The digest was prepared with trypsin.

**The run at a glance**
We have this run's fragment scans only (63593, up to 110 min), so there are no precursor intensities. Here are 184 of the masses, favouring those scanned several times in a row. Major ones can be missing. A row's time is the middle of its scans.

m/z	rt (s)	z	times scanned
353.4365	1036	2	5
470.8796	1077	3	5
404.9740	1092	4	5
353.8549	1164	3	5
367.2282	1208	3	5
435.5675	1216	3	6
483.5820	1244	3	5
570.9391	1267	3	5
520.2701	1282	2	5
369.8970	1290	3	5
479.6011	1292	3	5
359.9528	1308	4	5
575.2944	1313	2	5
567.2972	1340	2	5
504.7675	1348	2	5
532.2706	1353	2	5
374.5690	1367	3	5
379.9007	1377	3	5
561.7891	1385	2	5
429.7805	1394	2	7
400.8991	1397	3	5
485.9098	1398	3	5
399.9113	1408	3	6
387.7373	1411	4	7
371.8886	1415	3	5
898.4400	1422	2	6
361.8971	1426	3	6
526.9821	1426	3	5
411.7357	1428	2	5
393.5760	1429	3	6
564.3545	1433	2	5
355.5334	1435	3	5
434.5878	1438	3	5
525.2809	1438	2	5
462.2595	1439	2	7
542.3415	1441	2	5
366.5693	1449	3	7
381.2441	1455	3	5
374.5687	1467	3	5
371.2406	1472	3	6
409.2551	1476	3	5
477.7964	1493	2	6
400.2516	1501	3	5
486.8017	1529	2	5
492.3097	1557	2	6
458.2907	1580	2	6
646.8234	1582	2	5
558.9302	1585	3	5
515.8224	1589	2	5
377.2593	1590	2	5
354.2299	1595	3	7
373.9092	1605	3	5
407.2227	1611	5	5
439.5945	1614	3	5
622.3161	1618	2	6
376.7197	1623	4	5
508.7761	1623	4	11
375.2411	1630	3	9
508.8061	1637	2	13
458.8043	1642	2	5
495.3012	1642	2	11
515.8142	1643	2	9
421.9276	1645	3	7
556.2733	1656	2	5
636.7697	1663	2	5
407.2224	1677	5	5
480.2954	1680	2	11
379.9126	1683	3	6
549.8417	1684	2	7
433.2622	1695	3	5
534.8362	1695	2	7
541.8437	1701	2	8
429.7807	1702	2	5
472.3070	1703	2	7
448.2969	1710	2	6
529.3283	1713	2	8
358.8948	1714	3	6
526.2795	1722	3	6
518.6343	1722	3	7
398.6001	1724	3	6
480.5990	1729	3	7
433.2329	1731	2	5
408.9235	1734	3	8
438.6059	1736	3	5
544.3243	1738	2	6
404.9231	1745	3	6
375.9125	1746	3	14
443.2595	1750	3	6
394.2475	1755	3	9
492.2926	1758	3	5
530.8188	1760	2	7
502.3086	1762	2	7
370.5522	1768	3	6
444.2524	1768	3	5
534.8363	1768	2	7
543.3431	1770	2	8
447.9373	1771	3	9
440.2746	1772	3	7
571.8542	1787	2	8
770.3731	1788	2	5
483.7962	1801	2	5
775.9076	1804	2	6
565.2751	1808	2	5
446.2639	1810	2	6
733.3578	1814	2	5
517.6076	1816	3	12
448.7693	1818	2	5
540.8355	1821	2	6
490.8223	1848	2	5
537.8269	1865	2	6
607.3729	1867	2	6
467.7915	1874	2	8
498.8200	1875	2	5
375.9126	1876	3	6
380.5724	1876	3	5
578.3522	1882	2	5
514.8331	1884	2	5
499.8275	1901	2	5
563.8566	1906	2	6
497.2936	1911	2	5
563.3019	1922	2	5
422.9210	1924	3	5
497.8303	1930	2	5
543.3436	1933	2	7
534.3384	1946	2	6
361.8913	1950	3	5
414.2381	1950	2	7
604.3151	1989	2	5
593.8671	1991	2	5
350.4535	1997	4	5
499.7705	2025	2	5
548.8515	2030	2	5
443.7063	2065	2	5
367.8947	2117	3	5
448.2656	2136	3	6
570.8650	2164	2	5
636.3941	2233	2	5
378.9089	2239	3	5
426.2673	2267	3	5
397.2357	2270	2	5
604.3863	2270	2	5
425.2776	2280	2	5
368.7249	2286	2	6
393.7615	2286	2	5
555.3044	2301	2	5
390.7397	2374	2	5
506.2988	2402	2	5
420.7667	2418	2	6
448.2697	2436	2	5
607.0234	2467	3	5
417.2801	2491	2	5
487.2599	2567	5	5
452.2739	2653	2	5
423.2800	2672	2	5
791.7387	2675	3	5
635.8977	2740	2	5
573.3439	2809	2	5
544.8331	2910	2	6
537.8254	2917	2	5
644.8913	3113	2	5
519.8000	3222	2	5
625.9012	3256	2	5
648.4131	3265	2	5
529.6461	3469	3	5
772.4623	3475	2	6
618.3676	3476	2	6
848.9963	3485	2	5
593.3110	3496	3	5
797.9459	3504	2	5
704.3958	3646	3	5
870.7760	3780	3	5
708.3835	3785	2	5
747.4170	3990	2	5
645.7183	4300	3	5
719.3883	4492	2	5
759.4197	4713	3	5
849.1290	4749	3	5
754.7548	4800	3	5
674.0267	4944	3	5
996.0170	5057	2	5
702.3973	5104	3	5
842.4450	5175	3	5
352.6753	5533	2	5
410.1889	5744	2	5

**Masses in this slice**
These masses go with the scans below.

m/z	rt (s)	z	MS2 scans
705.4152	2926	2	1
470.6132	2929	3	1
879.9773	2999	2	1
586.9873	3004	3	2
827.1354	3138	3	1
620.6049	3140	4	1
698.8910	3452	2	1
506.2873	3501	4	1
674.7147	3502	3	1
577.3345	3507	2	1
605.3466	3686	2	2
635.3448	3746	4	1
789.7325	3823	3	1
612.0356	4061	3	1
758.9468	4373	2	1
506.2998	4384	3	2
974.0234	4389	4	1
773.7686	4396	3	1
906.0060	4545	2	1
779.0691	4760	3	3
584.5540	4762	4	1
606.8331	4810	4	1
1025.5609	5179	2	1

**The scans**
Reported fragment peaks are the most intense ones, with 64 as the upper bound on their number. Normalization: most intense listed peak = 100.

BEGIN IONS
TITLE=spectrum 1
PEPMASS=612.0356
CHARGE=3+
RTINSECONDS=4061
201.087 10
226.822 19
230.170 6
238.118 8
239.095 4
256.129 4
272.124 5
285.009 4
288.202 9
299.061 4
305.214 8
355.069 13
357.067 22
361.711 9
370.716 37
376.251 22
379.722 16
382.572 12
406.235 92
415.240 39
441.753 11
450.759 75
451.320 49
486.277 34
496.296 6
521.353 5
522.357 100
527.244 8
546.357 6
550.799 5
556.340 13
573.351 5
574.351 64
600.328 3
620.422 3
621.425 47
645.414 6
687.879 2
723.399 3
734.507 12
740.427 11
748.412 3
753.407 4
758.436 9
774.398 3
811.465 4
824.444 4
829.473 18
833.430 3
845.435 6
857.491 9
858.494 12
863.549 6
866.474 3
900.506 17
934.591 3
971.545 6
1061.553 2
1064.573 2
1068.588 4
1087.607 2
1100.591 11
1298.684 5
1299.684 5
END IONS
What each peak is:
451.32,y1 +K(+304.21)
522.36,y2 +A
621.43,y3 +V
734.51,y4 +L
863.55,y5 +E
934.59,y6 +A
376.25,b1 +(+304.21)-A
574.35,b3 +PT
758.44,b5 +PS
829.47,b6 +A
900.51,b7 +A
971.55,b8 +A
1100.59,b9 +E
573.35,y9-18^2
556.34,b3-18
740.43,b5-18
811.47,b6-18
546.36,a3
201.09,AE internal
238.12,PSA-18 internal
256.13,PSA internal
272.12,AAE internal
527.24,PSAAAE internal
305.21,whole tag
Plausible peptides: {"(+304.21)-APTPSAAAELVAK(+304.21)": 0.99}

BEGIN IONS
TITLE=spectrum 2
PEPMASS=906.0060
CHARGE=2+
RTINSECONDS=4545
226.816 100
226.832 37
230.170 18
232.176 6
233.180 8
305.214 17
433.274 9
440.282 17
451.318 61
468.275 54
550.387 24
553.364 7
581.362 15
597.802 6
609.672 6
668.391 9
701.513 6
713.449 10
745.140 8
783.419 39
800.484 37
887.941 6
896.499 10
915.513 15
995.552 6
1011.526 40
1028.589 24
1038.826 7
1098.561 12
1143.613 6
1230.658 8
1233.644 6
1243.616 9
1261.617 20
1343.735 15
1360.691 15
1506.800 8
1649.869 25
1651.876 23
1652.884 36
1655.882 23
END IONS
What each peak is:
451.32,y1 +K(+304.21)
550.39,y2 +V
713.45,y3 +Y
800.48,y4 +S
915.51,y5 +D
1028.59,y6 +I
1143.61,y7 +D
1230.66,y8 +S
1343.74,y9 +I
468.28,b1 +(+304.21)-Y
581.36,b2 +I
668.39,b3 +S
783.42,b4 +D
896.50,b5 +I
1011.53,b6 +D
1098.56,b7 +S
1261.62,b8 +Y
1360.69,b9 +V
1243.62,b8-18
440.28,a1
553.36,a2
305.21,whole tag
Plausible peptides: {"(+304.21)-YISDIDSYVK(+304.21)": 0.99}

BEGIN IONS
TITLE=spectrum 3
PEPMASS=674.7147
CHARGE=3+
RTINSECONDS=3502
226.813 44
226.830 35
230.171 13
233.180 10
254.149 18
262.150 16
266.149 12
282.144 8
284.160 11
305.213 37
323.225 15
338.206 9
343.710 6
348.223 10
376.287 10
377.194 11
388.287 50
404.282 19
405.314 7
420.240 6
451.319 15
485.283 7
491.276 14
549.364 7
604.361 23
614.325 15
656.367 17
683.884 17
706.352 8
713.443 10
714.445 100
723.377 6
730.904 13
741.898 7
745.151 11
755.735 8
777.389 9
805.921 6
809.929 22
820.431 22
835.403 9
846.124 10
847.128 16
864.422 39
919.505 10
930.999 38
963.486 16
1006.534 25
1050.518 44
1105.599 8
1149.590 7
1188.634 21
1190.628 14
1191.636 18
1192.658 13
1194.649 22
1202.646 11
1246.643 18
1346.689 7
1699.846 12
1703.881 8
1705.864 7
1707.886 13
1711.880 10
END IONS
What each peak is:
377.19,y3 +AMR
706.35,y6 +TVE
835.40,y7 +E
683.88,y9^2 +VK(+304.21)
809.93,y11^2 +HD
404.28,b1 +(+304.21)-V
656.37,b3 +HD
376.29,a1
305.21,whole tag
Plausible peptides: {"(+304.21)-VHDVK(+304.21)ETVEAMR": 0.90}

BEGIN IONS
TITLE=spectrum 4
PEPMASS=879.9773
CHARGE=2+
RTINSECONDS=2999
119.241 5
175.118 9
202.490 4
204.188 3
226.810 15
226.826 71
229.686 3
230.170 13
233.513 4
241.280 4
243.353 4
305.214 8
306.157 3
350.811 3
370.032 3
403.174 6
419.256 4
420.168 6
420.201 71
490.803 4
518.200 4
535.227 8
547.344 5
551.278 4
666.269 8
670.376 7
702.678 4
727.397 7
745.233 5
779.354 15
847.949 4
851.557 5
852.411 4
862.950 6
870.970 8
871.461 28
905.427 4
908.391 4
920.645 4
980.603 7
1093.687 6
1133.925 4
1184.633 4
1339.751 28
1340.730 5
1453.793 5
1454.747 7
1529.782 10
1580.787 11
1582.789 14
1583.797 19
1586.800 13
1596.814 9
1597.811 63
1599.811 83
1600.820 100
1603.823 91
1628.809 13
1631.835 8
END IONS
What each peak is:
175.12,y1 +R
306.16,y2 +M
420.20,y3 +N
535.23,y4 +D
666.27,y5 +M
779.35,y6 +L
908.39,y7 +E
419.26,b1 +(+304.21)-N
851.56,b2 +K(+304.21)
980.60,b3 +E
1093.69,b4 +L
547.34,b4^2
1339.75,b6 +MD
670.38,b6^2
1453.79,b7 +N
727.40,b7^2
403.17,y3-17
518.20,y4-17
870.97,p-18^2
871.46,p-17^2
305.21,whole tag
Plausible peptides: {"(+304.21)-NK(+304.21)ELMDNMR": 0.99}

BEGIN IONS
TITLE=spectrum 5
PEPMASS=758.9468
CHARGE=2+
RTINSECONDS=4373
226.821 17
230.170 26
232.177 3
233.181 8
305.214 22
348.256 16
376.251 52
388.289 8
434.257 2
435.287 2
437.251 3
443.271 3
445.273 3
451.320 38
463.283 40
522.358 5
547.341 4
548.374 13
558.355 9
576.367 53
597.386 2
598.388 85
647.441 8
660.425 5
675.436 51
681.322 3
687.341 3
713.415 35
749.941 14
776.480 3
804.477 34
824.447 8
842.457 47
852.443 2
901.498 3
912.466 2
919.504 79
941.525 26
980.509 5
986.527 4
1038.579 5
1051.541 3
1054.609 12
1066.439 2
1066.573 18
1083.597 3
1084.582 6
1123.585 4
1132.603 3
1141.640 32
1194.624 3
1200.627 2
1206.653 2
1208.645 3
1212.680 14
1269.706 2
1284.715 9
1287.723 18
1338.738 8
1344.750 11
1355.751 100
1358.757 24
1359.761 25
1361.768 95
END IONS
What each peak is:
451.32,y1 +K(+304.21)
598.39,y2 +F
713.42,y3 +D
842.46,y4 +E
941.53,y5 +V
1054.61,y6 +L
1141.64,y7 +S
376.25,b1 +(+304.21)-A
463.28,b2 +S
576.37,b3 +L
675.44,b4 +V
804.48,b5 +E
919.50,b6 +D
1066.57,b7 +F
824.45,y4-18
445.27,b2-18
558.36,b3-18
901.50,b6-18
348.26,a1
435.29,a2
548.37,a3
647.44,a4
776.48,a5
1038.58,a7
749.94,p-18^2
305.21,whole tag
Plausible peptides: {"(+304.21)-ASLVEDFK(+304.21)": 0.99}

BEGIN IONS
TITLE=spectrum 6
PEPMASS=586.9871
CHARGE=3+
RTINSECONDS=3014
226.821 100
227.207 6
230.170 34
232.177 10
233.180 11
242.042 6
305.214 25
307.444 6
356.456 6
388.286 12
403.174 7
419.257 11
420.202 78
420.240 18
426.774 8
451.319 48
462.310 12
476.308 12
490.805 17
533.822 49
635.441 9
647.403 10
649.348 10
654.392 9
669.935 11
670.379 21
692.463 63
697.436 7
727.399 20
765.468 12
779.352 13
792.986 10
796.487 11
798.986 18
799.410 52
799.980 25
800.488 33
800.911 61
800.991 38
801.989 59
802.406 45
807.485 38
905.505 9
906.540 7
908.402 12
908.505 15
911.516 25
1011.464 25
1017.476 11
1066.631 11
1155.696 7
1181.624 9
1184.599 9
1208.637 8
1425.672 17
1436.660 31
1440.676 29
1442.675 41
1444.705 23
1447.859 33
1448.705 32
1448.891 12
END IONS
The same neutral mass as scan 4, at another charge and at about the same time. Shared peaks include scan 4's b1, b6^2, b7^2, y3, y6 and y7.
What each peak is:
420.20,y3 +NMR
779.35,y6 +LMD
908.40,y7 +E
419.26,b1 +(+304.21)-N
490.81,b3^2 +K(+304.21)E
670.38,b6^2 +LMD
727.40,b7^2 +N
403.17,y3-17
305.21,whole tag
Plausible peptides: {"(+304.21)-NK(+304.21)ELMDNMR": 0.90}

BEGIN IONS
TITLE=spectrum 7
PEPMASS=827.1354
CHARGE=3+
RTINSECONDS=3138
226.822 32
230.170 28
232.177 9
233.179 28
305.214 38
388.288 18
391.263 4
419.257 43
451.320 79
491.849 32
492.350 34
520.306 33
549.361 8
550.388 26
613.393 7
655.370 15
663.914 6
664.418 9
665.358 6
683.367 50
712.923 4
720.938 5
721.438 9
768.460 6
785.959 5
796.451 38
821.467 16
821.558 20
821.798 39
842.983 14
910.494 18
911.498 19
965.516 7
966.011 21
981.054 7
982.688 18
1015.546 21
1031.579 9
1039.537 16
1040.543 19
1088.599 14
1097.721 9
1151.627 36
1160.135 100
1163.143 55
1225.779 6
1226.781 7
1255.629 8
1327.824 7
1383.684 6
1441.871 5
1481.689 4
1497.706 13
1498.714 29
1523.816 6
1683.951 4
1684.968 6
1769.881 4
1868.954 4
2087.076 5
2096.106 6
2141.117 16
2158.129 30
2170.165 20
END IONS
What each peak is:
451.32,y1 +K(+304.21)
550.39,y2 +V
982.69,y3 +K(+304.21)
491.85,y3^2
1097.72,y4 +D
549.36,y4^2
1225.78,y5 +Q
613.39,y5^2
663.91,y6^2 +T
720.94,y7^2 +N
1683.95,y9 +NE
419.26,b1 +(+304.21)-N
520.31,b2 +T
683.37,b3 +Y
796.45,b4 +L
910.49,b5 +N
1039.54,b6 +E
1497.71,b10
965.52,b11^2 +K(+304.21)
665.36,b3-18
391.26,a1
655.37,a3
768.46,a4
821.47,p-17^3
305.21,whole tag
492.35,y3^2+i
664.42,y6^2+i
821.80,p-17^3+i
911.50,b5+i
1040.54,b6+i
1226.78,y5+i
1684.97,y9+i
Plausible peptides: {"(+304.21)-NTYLNENTQDK(+304.21)VK(+304.21)": 0.99}

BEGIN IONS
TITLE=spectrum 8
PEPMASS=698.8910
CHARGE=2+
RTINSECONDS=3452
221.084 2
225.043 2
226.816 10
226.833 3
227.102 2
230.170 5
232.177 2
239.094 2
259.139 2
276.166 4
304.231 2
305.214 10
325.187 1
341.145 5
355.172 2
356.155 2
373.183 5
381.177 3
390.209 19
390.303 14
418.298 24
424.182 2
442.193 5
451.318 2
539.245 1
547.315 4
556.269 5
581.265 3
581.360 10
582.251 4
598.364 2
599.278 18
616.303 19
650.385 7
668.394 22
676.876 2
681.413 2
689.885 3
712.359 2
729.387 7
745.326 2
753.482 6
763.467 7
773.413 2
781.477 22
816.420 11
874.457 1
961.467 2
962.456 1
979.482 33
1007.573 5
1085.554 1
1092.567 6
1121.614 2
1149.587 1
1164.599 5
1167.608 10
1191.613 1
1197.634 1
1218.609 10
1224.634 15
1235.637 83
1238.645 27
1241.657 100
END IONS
What each peak is:
276.17,y2 +TR
390.21,y3 +N
616.30,y5 +PE
729.39,y6 +L
816.42,y7 +S
979.48,y8 +Y
418.30,b1 +(+304.21)-I
581.36,b2 +Y
668.39,b3 +S
781.48,b4 +L
1007.57,b6 +PE
1121.61,b7 +N
259.14,y2-17
373.18,y3-17
599.28,y5-17
712.36,y6-17
961.47,y8-18
962.46,y8-17
650.39,b3-18
763.47,b4-18
390.30,a1
753.48,a4
689.89,p-18^2
227.10,PE internal
341.15,PEN internal
442.19,PENT internal
305.21,whole tag
Plausible peptides: {"(+304.21)-IYSLPENTR": 0.99}

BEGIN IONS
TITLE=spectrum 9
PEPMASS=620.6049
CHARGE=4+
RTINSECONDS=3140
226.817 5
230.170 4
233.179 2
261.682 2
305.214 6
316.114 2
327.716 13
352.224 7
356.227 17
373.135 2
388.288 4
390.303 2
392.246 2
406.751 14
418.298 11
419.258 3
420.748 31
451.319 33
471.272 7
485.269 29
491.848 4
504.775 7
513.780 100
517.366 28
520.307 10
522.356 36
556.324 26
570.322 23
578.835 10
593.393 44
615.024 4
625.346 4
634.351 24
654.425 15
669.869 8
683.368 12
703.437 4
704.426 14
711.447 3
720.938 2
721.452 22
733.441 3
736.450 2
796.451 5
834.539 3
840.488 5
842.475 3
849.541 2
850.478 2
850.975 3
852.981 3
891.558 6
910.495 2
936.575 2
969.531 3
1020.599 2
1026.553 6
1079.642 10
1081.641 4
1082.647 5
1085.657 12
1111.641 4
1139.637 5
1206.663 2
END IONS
Same neutral mass as scan 7, at another charge and at about the same time. Shared peaks include scan 7's b1, b2, b3, b4, b5, y1, y3^2 and y7^2.
What each peak is:
451.32,y1 +K(+304.21)
491.85,y3^2 +K(+304.21)V
720.94,y7^2
842.48,y9^2 +NE
419.26,b1 +(+304.21)-N
520.31,b2 +T
683.37,b3 +Y
796.45,b4 +L
910.50,b5 +N
305.21,whole tag
Plausible peptides: {"(+304.21)-NTYLNENTQDK(+304.21)VK(+304.21)": 0.90}

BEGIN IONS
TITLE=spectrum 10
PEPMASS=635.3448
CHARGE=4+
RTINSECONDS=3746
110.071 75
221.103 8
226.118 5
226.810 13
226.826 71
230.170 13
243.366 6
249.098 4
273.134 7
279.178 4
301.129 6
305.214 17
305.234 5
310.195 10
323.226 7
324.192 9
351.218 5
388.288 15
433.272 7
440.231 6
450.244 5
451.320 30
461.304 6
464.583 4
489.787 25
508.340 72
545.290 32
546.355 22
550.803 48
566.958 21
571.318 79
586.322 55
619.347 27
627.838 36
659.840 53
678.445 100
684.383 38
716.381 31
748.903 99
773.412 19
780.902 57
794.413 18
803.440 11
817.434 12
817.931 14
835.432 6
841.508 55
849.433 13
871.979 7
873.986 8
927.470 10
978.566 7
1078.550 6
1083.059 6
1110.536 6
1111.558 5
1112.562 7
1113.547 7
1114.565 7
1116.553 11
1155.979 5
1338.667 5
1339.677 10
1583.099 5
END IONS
What each peak is:
508.34,y2 +K(+304.21)G
678.45,y4 +GI
841.51,y5 +Y
978.57,y6 +H
489.79,y6^2
324.19,b3^2 +(+304.21)-GRE
550.80,b7^2
586.32,b8^2 +A
659.84,b9^2 +M(+15.99)
716.38,b10^2 +L
780.90,b11^2 +E
849.43,b12^2 +H
619.35,p-64^4
226.12,PQ internal
273.13,HY-28 internal
301.13,HY internal
110.07,Imm-H
305.21,whole tag
Plausible peptides: {"(+304.21)-GREPQLDAM(+15.99)LEHYGIK(+304.21)G": 0.99}

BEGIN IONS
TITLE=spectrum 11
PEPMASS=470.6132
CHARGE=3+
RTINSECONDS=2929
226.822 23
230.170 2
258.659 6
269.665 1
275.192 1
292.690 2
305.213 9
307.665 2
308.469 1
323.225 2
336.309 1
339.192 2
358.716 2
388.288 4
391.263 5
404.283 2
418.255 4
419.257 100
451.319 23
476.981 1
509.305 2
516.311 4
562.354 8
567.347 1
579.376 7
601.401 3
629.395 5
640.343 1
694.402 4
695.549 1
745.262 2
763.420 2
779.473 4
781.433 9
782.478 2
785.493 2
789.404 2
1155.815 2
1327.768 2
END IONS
What each peak is:
451.32,y1 +K(+304.21)
579.38,y2 +Q
694.40,y3 +D
781.43,y4 +S
419.26,b1 +(+304.21)-N
516.31,b2 +P
629.40,b3 +L
562.35,y2-17
339.19,y3-17^2
763.42,y4-18
391.26,a1
601.40,a3
305.21,whole tag
Plausible peptides: {"(+304.21)-NPLSDQK(+304.21)": 0.99}

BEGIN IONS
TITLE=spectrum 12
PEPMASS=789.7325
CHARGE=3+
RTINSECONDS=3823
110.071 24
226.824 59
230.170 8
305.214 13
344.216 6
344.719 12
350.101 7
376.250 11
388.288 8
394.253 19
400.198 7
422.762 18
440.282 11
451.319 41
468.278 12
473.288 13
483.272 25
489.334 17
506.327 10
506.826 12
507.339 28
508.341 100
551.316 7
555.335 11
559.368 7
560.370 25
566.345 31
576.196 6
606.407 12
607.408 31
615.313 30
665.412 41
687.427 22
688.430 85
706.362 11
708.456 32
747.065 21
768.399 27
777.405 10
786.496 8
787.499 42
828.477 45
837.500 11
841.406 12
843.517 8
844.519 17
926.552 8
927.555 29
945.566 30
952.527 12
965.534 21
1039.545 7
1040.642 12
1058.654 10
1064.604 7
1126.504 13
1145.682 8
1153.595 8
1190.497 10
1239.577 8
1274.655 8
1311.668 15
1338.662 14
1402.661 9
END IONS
What each peak is:
451.32,y1 +K(+304.21)
566.35,y2 +D
665.41,y3 +V
828.48,y4 +Y
965.53,y5 +H
483.27,y5^2
1064.60,y6 +V
468.28,b1 +(+304.21)-Y
615.31,b2 +M(+15.99)
841.41,b4 +PE
1190.50,b7 +SM(+15.99)D
1402.66,b9 +IV
551.32,b2-64
777.41,b4-64
1126.50,b7-64
1338.66,b9-64
440.28,a1
768.40,p-64^3
350.10,SM(+15.99)D internal
400.20,VHY internal
576.20,PESM(+15.99)D internal
110.07,Imm-H
305.21,whole tag
Plausible peptides: {"(+304.21)-YM(+15.99)PESM(+15.99)DIVHYVDK(+304.21)": 0.99}
Looks chimeric with: (+304.21)-AIAQVGTISANSDETVGK(+304.21)/3 at m/z 790.44, with b2 489.33, y2 508.34, b3 560.37, y3 607.41, b4 688.43, y4 708.46, b5 787.50, y5 837.50, b6 844.52, b7 945.57, y6 952.53, b8 1058.65, b9 1145.68, y8 1153.60, y10 1311.67

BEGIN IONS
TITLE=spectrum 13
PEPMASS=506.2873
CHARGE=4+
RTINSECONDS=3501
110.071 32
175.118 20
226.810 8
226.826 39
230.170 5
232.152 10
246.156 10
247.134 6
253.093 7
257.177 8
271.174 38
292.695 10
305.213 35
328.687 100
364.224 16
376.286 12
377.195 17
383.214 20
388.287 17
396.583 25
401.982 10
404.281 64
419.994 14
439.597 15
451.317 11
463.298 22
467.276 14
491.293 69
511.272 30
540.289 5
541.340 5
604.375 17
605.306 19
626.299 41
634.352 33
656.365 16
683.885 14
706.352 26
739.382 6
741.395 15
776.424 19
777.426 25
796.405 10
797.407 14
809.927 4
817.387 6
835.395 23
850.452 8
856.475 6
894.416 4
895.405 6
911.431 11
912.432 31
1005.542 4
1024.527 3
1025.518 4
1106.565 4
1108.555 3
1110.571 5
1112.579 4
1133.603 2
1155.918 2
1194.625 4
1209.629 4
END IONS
Same neutral mass as scan 3, in a different charge state and at about the same time. Recurring here: that scan's b1, b3, y3, y6, y7, y9^2 and y11^2.
What each peak is:
175.12,y1 +R
377.20,y3 +AM
605.31,y5 +VE
706.35,y6 +T
835.40,y7 +E
634.35,y8^2 +K(+304.21)
683.89,y9^2 +V
741.40,y10^2 +D
809.93,y11^2 +H
540.29,y11^3
404.28,b1 +(+304.21)-V
541.34,b2 +H
271.17,b2^2
656.37,b3 +D
328.69,b3^2
396.58,b5^3 +VK(+304.21)
439.60,b6^3 +E
817.39,y7-18
376.29,a1
253.09,HD internal
110.07,Imm-H
305.21,whole tag
Plausible peptides: {"(+304.21)-VHDVK(+304.21)ETVEAMR": 0.99}

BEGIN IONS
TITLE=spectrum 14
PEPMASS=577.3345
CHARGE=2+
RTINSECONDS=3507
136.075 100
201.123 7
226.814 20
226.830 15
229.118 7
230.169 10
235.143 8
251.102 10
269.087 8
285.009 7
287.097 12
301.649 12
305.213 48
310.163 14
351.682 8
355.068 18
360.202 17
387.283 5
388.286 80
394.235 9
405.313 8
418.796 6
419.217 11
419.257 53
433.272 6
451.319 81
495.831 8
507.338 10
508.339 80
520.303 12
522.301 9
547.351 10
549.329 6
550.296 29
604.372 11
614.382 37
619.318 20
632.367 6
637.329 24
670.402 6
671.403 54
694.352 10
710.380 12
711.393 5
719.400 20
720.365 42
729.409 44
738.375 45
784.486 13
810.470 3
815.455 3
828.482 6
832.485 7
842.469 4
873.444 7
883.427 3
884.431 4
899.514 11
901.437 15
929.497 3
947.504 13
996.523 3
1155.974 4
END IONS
What each peak is: -
Plausible peptides: no reliable match

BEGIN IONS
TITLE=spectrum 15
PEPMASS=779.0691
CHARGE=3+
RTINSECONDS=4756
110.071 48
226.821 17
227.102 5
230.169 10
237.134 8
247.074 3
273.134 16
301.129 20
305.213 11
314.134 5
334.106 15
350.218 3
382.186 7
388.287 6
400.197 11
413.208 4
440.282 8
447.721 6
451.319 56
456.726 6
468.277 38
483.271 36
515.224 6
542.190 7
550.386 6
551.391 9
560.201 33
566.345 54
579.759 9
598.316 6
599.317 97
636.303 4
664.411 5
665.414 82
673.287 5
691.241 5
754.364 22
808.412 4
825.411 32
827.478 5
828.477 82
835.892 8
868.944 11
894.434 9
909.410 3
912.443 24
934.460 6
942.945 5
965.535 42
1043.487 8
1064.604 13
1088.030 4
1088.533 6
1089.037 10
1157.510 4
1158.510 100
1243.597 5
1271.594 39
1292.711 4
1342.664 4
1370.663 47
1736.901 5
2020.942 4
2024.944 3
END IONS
Compared with scan 12, the neutral mass is about 31.99 Da lighter. The peaks in common include that scan's b1, y1, y2, y3, y4, y5, y5^2 and y6. Shifted by that mass: scan 12's b7 to 1158.51, b9 to 1370.66.
What each peak is:
451.32,y1 +K(+304.21)
566.35,y2 +D
665.41,y3 +V
828.48,y4 +Y
965.54,y5 +H
483.27,y5^2
1064.60,y6 +V
1292.71,y8 +DI
868.94,y12^2
934.46,y13^2 +M
468.28,b1 +(+304.21)-Y
599.32,b2 +M
825.41,b4 +PE
912.44,b5 +S
1043.49,b6 +M
1158.51,b7 +D
1271.59,b8 +I
1370.66,b9 +V
754.36,b10^2 +H
835.89,b11^2 +Y
942.95,b13^2 +VD
894.43,b5-18
440.28,a1
1243.60,a8
1342.66,a9
227.10,PE internal
237.13,VH internal
247.07,MD internal
273.13,HY-28 internal
301.13,HY internal
314.13,PES internal
334.11,SMD internal
350.22,IVH internal
400.20,VHY internal
515.22,HYVD internal
560.20,PESMD internal
673.29,PESMDI internal
110.07,Imm-H
305.21,whole tag
Plausible peptides: {"(+304.21)-YMPESMDIVHYVDK(+304.21)": 0.99}

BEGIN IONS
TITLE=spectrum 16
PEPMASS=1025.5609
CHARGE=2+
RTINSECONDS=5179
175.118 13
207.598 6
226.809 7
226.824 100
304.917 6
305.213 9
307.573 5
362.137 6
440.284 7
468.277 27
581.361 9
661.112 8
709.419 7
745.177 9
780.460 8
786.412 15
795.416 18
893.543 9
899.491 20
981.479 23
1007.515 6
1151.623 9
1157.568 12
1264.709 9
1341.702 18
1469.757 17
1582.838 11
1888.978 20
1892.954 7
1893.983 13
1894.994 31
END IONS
What each peak is:
175.12,y1 +R
786.41,y7
899.49,y8 +L
1157.57,y10 +EE
1341.70,y12 +AL
1469.76,y13 +Q
1582.84,y14 +L
468.28,b1 +(+304.21)-Y
581.36,b2 +L
709.42,b3 +Q
780.46,b4 +A
893.54,b5 +L
1151.62,b7 +EE
1264.71,b8 +L
440.28,a1
305.21,whole tag
Plausible peptides: {"(+304.21)-YLQALEELPLNEGTR": 0.99}

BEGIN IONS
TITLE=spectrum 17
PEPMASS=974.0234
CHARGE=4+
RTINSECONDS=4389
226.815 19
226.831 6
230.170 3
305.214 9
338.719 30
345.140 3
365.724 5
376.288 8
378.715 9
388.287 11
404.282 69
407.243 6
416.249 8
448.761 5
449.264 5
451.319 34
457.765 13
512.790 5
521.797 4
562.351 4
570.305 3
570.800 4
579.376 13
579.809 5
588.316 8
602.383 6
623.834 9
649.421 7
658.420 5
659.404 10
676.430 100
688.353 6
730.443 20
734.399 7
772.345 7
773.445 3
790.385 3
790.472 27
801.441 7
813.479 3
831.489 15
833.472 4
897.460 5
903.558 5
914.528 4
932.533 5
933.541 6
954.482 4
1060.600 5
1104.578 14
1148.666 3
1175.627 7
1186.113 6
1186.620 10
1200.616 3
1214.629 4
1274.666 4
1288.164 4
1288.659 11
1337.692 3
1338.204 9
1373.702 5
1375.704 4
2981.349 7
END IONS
What each peak is:
451.32,y1 +K(+304.21)
579.38,y2 +Q
676.43,y3 +P
338.72,y3^2
790.47,y4 +N
903.56,y5 +L
1148.67,y8 +SGT
404.28,b1 +(+304.21)-V
602.38,b3 +PT
659.40,b4 +G
730.44,b5 +A
831.49,b6 +T
932.53,b7 +T
1060.60,b8 +Q
1175.63,b9 +D
1375.70,b11 +AE
1104.58,b16^2
1186.11,b17^2 +Y
1214.63,b18^2 +G
1288.16,b19^2 +F
1337.69,b20^2 +V
562.35,y2-17
658.42,y3-18
773.45,y4-17
813.48,b6-18
914.53,b7-18
376.29,a1
345.14,TQD internal
734.40,DDAK(+304.21) internal
305.21,whole tag
933.54,b7+i
1186.62,b17^2+i
1288.66,b19^2+i
1338.20,b20^2+i
Plausible peptides: {"(+304.21)-VPTGATTQDAEVDDAK(+304.21)YGFVASGTLNPQK(+304.21)": 0.99}

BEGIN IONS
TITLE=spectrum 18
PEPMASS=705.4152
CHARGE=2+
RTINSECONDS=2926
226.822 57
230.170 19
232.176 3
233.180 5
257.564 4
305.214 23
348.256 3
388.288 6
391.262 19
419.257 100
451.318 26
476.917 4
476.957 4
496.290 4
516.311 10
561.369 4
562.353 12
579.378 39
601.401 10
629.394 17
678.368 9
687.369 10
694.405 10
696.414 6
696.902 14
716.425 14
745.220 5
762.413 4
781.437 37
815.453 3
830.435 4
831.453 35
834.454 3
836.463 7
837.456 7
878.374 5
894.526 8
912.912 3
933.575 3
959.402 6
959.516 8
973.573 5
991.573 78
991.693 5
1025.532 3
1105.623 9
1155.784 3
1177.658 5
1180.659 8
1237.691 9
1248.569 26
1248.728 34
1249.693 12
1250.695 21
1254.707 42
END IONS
Same neutral mass as scan 11, at another charge and at about the same time. Shared peaks include scan 11's b1, b2, b3, y1, y2, y3 and y4.
What each peak is:
451.32,y1 +K(+304.21)
579.38,y2 +Q
694.41,y3 +D
781.44,y4 +S
894.53,y5 +L
991.57,y6 +P
496.29,y6^2
419.26,b1 +(+304.21)-N
516.31,b2 +P
629.39,b3 +L
716.43,b4 +S
831.45,b5 +D
959.52,b6 +Q
561.37,y2-18
562.35,y2-17
391.26,a1
601.40,a3
696.41,p-18^2
696.90,p-17^2
305.21,whole tag
Plausible peptides: {"(+304.21)-NPLSDQK(+304.21)": 0.99}

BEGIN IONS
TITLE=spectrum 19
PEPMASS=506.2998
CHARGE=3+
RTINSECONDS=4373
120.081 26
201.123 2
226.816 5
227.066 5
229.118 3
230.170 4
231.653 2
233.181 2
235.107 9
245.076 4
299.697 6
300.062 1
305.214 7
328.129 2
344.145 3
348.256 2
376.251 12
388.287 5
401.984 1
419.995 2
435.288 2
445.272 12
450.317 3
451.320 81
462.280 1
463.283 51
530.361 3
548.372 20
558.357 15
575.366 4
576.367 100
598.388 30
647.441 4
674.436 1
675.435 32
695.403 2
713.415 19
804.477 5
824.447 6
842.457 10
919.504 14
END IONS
The same neutral mass as scan 5, at another charge and at about the same time. Shared peaks include scan 5's b3, b4, b5, b6, y1, y2, y3 and y4.
What each peak is:
451.32,y1 +K(+304.21)
598.39,y2 +F
299.70,y2^2
713.42,y3 +D
842.46,y4 +E
376.25,b1 +(+304.21)-A
463.28,b2 +S
576.37,b3 +L
675.44,b4 +V
804.48,b5 +E
919.50,b6 +D
695.40,y3-18
824.45,y4-18
445.27,b2-18
558.36,b3-18
348.26,a1
435.29,a2
548.37,a3
647.44,a4
201.12,SL internal
227.07,ED-18 internal
229.12,VE internal
245.08,ED internal
344.15,VED internal
120.08,Imm-F
305.21,whole tag
Plausible peptides: {"(+304.21)-ASLVEDFK(+304.21)": 0.99}

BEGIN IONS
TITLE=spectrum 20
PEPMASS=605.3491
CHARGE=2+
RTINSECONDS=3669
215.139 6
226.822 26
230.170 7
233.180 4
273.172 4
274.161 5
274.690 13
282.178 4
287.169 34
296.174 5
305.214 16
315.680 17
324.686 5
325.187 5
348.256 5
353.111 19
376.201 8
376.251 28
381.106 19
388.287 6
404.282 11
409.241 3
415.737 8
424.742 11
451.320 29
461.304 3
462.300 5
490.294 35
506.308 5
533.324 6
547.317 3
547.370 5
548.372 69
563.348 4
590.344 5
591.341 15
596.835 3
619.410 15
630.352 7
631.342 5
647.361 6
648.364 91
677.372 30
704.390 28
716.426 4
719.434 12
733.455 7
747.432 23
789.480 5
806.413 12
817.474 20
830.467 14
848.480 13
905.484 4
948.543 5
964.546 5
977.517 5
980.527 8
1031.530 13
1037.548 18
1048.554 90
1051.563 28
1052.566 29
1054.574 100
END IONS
What each peak is:
506.31,y4
677.37,y6 +GN
806.41,y7 +E
404.28,b1 +(+304.21)-V
533.32,b2 +E
590.34,b3 +G
704.39,b4 +N
817.47,b5 +L
964.55,b6 +F
376.20,y3-17
789.48,a5
596.84,p-17^2
305.21,whole tag
Plausible peptides: {"(+304.21)-VEGNLFAR": 0.90}

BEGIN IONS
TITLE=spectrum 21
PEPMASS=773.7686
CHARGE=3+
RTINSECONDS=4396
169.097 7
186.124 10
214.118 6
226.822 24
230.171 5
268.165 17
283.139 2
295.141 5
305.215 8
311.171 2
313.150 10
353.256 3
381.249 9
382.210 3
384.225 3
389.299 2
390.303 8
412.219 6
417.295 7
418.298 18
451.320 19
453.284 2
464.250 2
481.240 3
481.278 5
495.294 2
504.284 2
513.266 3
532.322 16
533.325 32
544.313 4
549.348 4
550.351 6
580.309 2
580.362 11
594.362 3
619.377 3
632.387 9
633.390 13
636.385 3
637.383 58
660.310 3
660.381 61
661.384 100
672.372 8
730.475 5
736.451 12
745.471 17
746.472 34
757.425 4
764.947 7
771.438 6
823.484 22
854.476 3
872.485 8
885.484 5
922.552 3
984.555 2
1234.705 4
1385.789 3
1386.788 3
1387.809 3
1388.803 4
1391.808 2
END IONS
What each peak is:
451.32,y1 +K(+304.21)
580.36,y2 +E
637.38,y3 +G
736.45,y4 +V
823.48,y5 +S
922.55,y6 +V
1234.71,y9 +PTN
214.12,b2 +NV
311.17,b3 +P
382.21,b4 +A
481.28,b5 +V
594.36,b6 +I
757.43,b7 +Y
885.48,b9 +GA
984.56,b10 +V
619.38,y3-18
464.25,b5-17
186.12,a2
453.28,a5
268.17,VPA internal
295.14,PTN-18 internal
313.15,PTN internal
381.25,PAVI internal
412.22,PTNV internal
544.31,PAVIY internal
305.22,whole tag
Plausible peptides: {"NVPAVIYGAVTPTNVSVGEK(+304.21)": 0.99}

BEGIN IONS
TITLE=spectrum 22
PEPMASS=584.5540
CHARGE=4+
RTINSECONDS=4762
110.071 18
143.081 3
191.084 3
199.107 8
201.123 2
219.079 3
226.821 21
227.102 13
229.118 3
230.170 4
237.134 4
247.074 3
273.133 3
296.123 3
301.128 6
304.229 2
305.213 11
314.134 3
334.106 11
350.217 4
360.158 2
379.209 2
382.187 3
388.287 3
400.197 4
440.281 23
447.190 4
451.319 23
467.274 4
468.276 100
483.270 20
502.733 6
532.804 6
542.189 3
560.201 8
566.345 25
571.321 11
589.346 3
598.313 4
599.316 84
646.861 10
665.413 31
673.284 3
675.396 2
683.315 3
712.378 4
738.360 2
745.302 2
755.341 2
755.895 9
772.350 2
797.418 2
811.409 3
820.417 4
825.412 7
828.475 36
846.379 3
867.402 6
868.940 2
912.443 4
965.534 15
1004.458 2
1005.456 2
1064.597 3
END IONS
Same neutral mass as scan 15, at another charge and at about the same time. Recurring here: scan 15's y1, y2, y3, y4, y5, y5^2, y6 and y12^2.
What each peak is:
451.32,y1 +K(+304.21)
566.35,y2 +D
665.41,y3 +V
828.48,y4 +Y
965.53,y5 +H
483.27,y5^2
1064.60,y6 +V
532.80,y6^2
589.35,y7^2 +I
646.86,y8^2 +D
712.38,y9^2 +M
755.90,y10^2 +S
820.42,y11^2 +E
868.94,y12^2 +P
468.28,b1 +(+304.21)-Y
599.32,b2 +M
825.41,b4 +PE
912.44,b5 +S
811.41,y11-18^2
440.28,a1
571.32,a2
797.42,a4
191.08,SM-28 internal
199.11,PE-28 internal
201.12,DI-28 internal
219.08,SM internal
227.10,PE internal
229.12,DI internal
237.13,VH internal
247.07,MD internal
273.13,HY-28 internal
296.12,PES-18 internal
301.13,HY internal
314.13,PES internal
334.11,SMD internal
350.22,IVH internal
360.16,MDI internal
400.20,VHY internal
447.19,SMDI internal
560.20,PESMD internal
673.28,PESMDI internal
110.07,Imm-H
305.21,whole tag
Plausible peptides: {"(+304.21)-YMPESMDIVHYVDK(+304.21)": 0.99}

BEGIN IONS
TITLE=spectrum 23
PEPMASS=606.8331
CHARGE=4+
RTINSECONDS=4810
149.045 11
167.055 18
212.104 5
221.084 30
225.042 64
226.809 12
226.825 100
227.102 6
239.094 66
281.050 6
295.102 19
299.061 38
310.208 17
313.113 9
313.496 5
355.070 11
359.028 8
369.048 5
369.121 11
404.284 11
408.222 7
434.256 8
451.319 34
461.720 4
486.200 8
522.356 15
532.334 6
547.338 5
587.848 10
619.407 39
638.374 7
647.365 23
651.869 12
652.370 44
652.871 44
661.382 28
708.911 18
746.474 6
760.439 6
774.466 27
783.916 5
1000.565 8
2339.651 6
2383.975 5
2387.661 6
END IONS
What each peak is:
451.32,y1 +K(+304.21)
522.36,y2 +A
619.41,y3 +P
310.21,y3^2
647.37,y10^2
434.26,b1 +(+304.21)-E
547.34,b2 +I
661.38,b3 +N
774.47,b4 +L
1000.57,b6 +PE
746.47,a4
486.20,PEMQ internal
Plausible peptides: {"(+304.21)-EINLPEMQAGSSIMPAK(+304.21)": 0.99}

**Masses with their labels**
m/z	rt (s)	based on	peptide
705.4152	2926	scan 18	(+304.21)-NPLSDQK(+304.21)
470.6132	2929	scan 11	(+304.21)-NPLSDQK(+304.21)
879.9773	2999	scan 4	(+304.21)-NK(+304.21)ELMDNMR
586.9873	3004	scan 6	(+304.21)-NK(+304.21)ELMDNMR
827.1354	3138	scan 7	(+304.21)-NTYLNENTQDK(+304.21)VK(+304.21)
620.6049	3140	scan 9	(+304.21)-NTYLNENTQDK(+304.21)VK(+304.21)
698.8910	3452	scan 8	(+304.21)-IYSLPENTR
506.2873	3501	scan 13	(+304.21)-VHDVK(+304.21)ETVEAMR
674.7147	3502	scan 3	(+304.21)-VHDVK(+304.21)ETVEAMR
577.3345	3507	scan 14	no label
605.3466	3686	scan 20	(+304.21)-VEGNLFAR
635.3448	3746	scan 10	(+304.21)-GREPQLDAM(+15.99)LEHYGIK(+304.21)G
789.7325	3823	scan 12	(+304.21)-YM(+15.99)PESM(+15.99)DIVHYVDK(+304.21)
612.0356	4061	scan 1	(+304.21)-APTPSAAAELVAK(+304.21)
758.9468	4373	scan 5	(+304.21)-ASLVEDFK(+304.21)
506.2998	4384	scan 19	(+304.21)-ASLVEDFK(+304.21)
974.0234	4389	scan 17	(+304.21)-VPTGATTQDAEVDDAK(+304.21)YGFVASGTLNPQK(+304.21)
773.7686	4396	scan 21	NVPAVIYGAVTPTNVSVGEK(+304.21)
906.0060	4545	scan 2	(+304.21)-YISDIDSYVK(+304.21)
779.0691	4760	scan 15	(+304.21)-YMPESMDIVHYVDK(+304.21)
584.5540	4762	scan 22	(+304.21)-YMPESMDIVHYVDK(+304.21)
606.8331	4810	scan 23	(+304.21)-EINLPEMQAGSSIMPAK(+304.21)
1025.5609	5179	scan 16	(+304.21)-YLQALEELPLNEGTR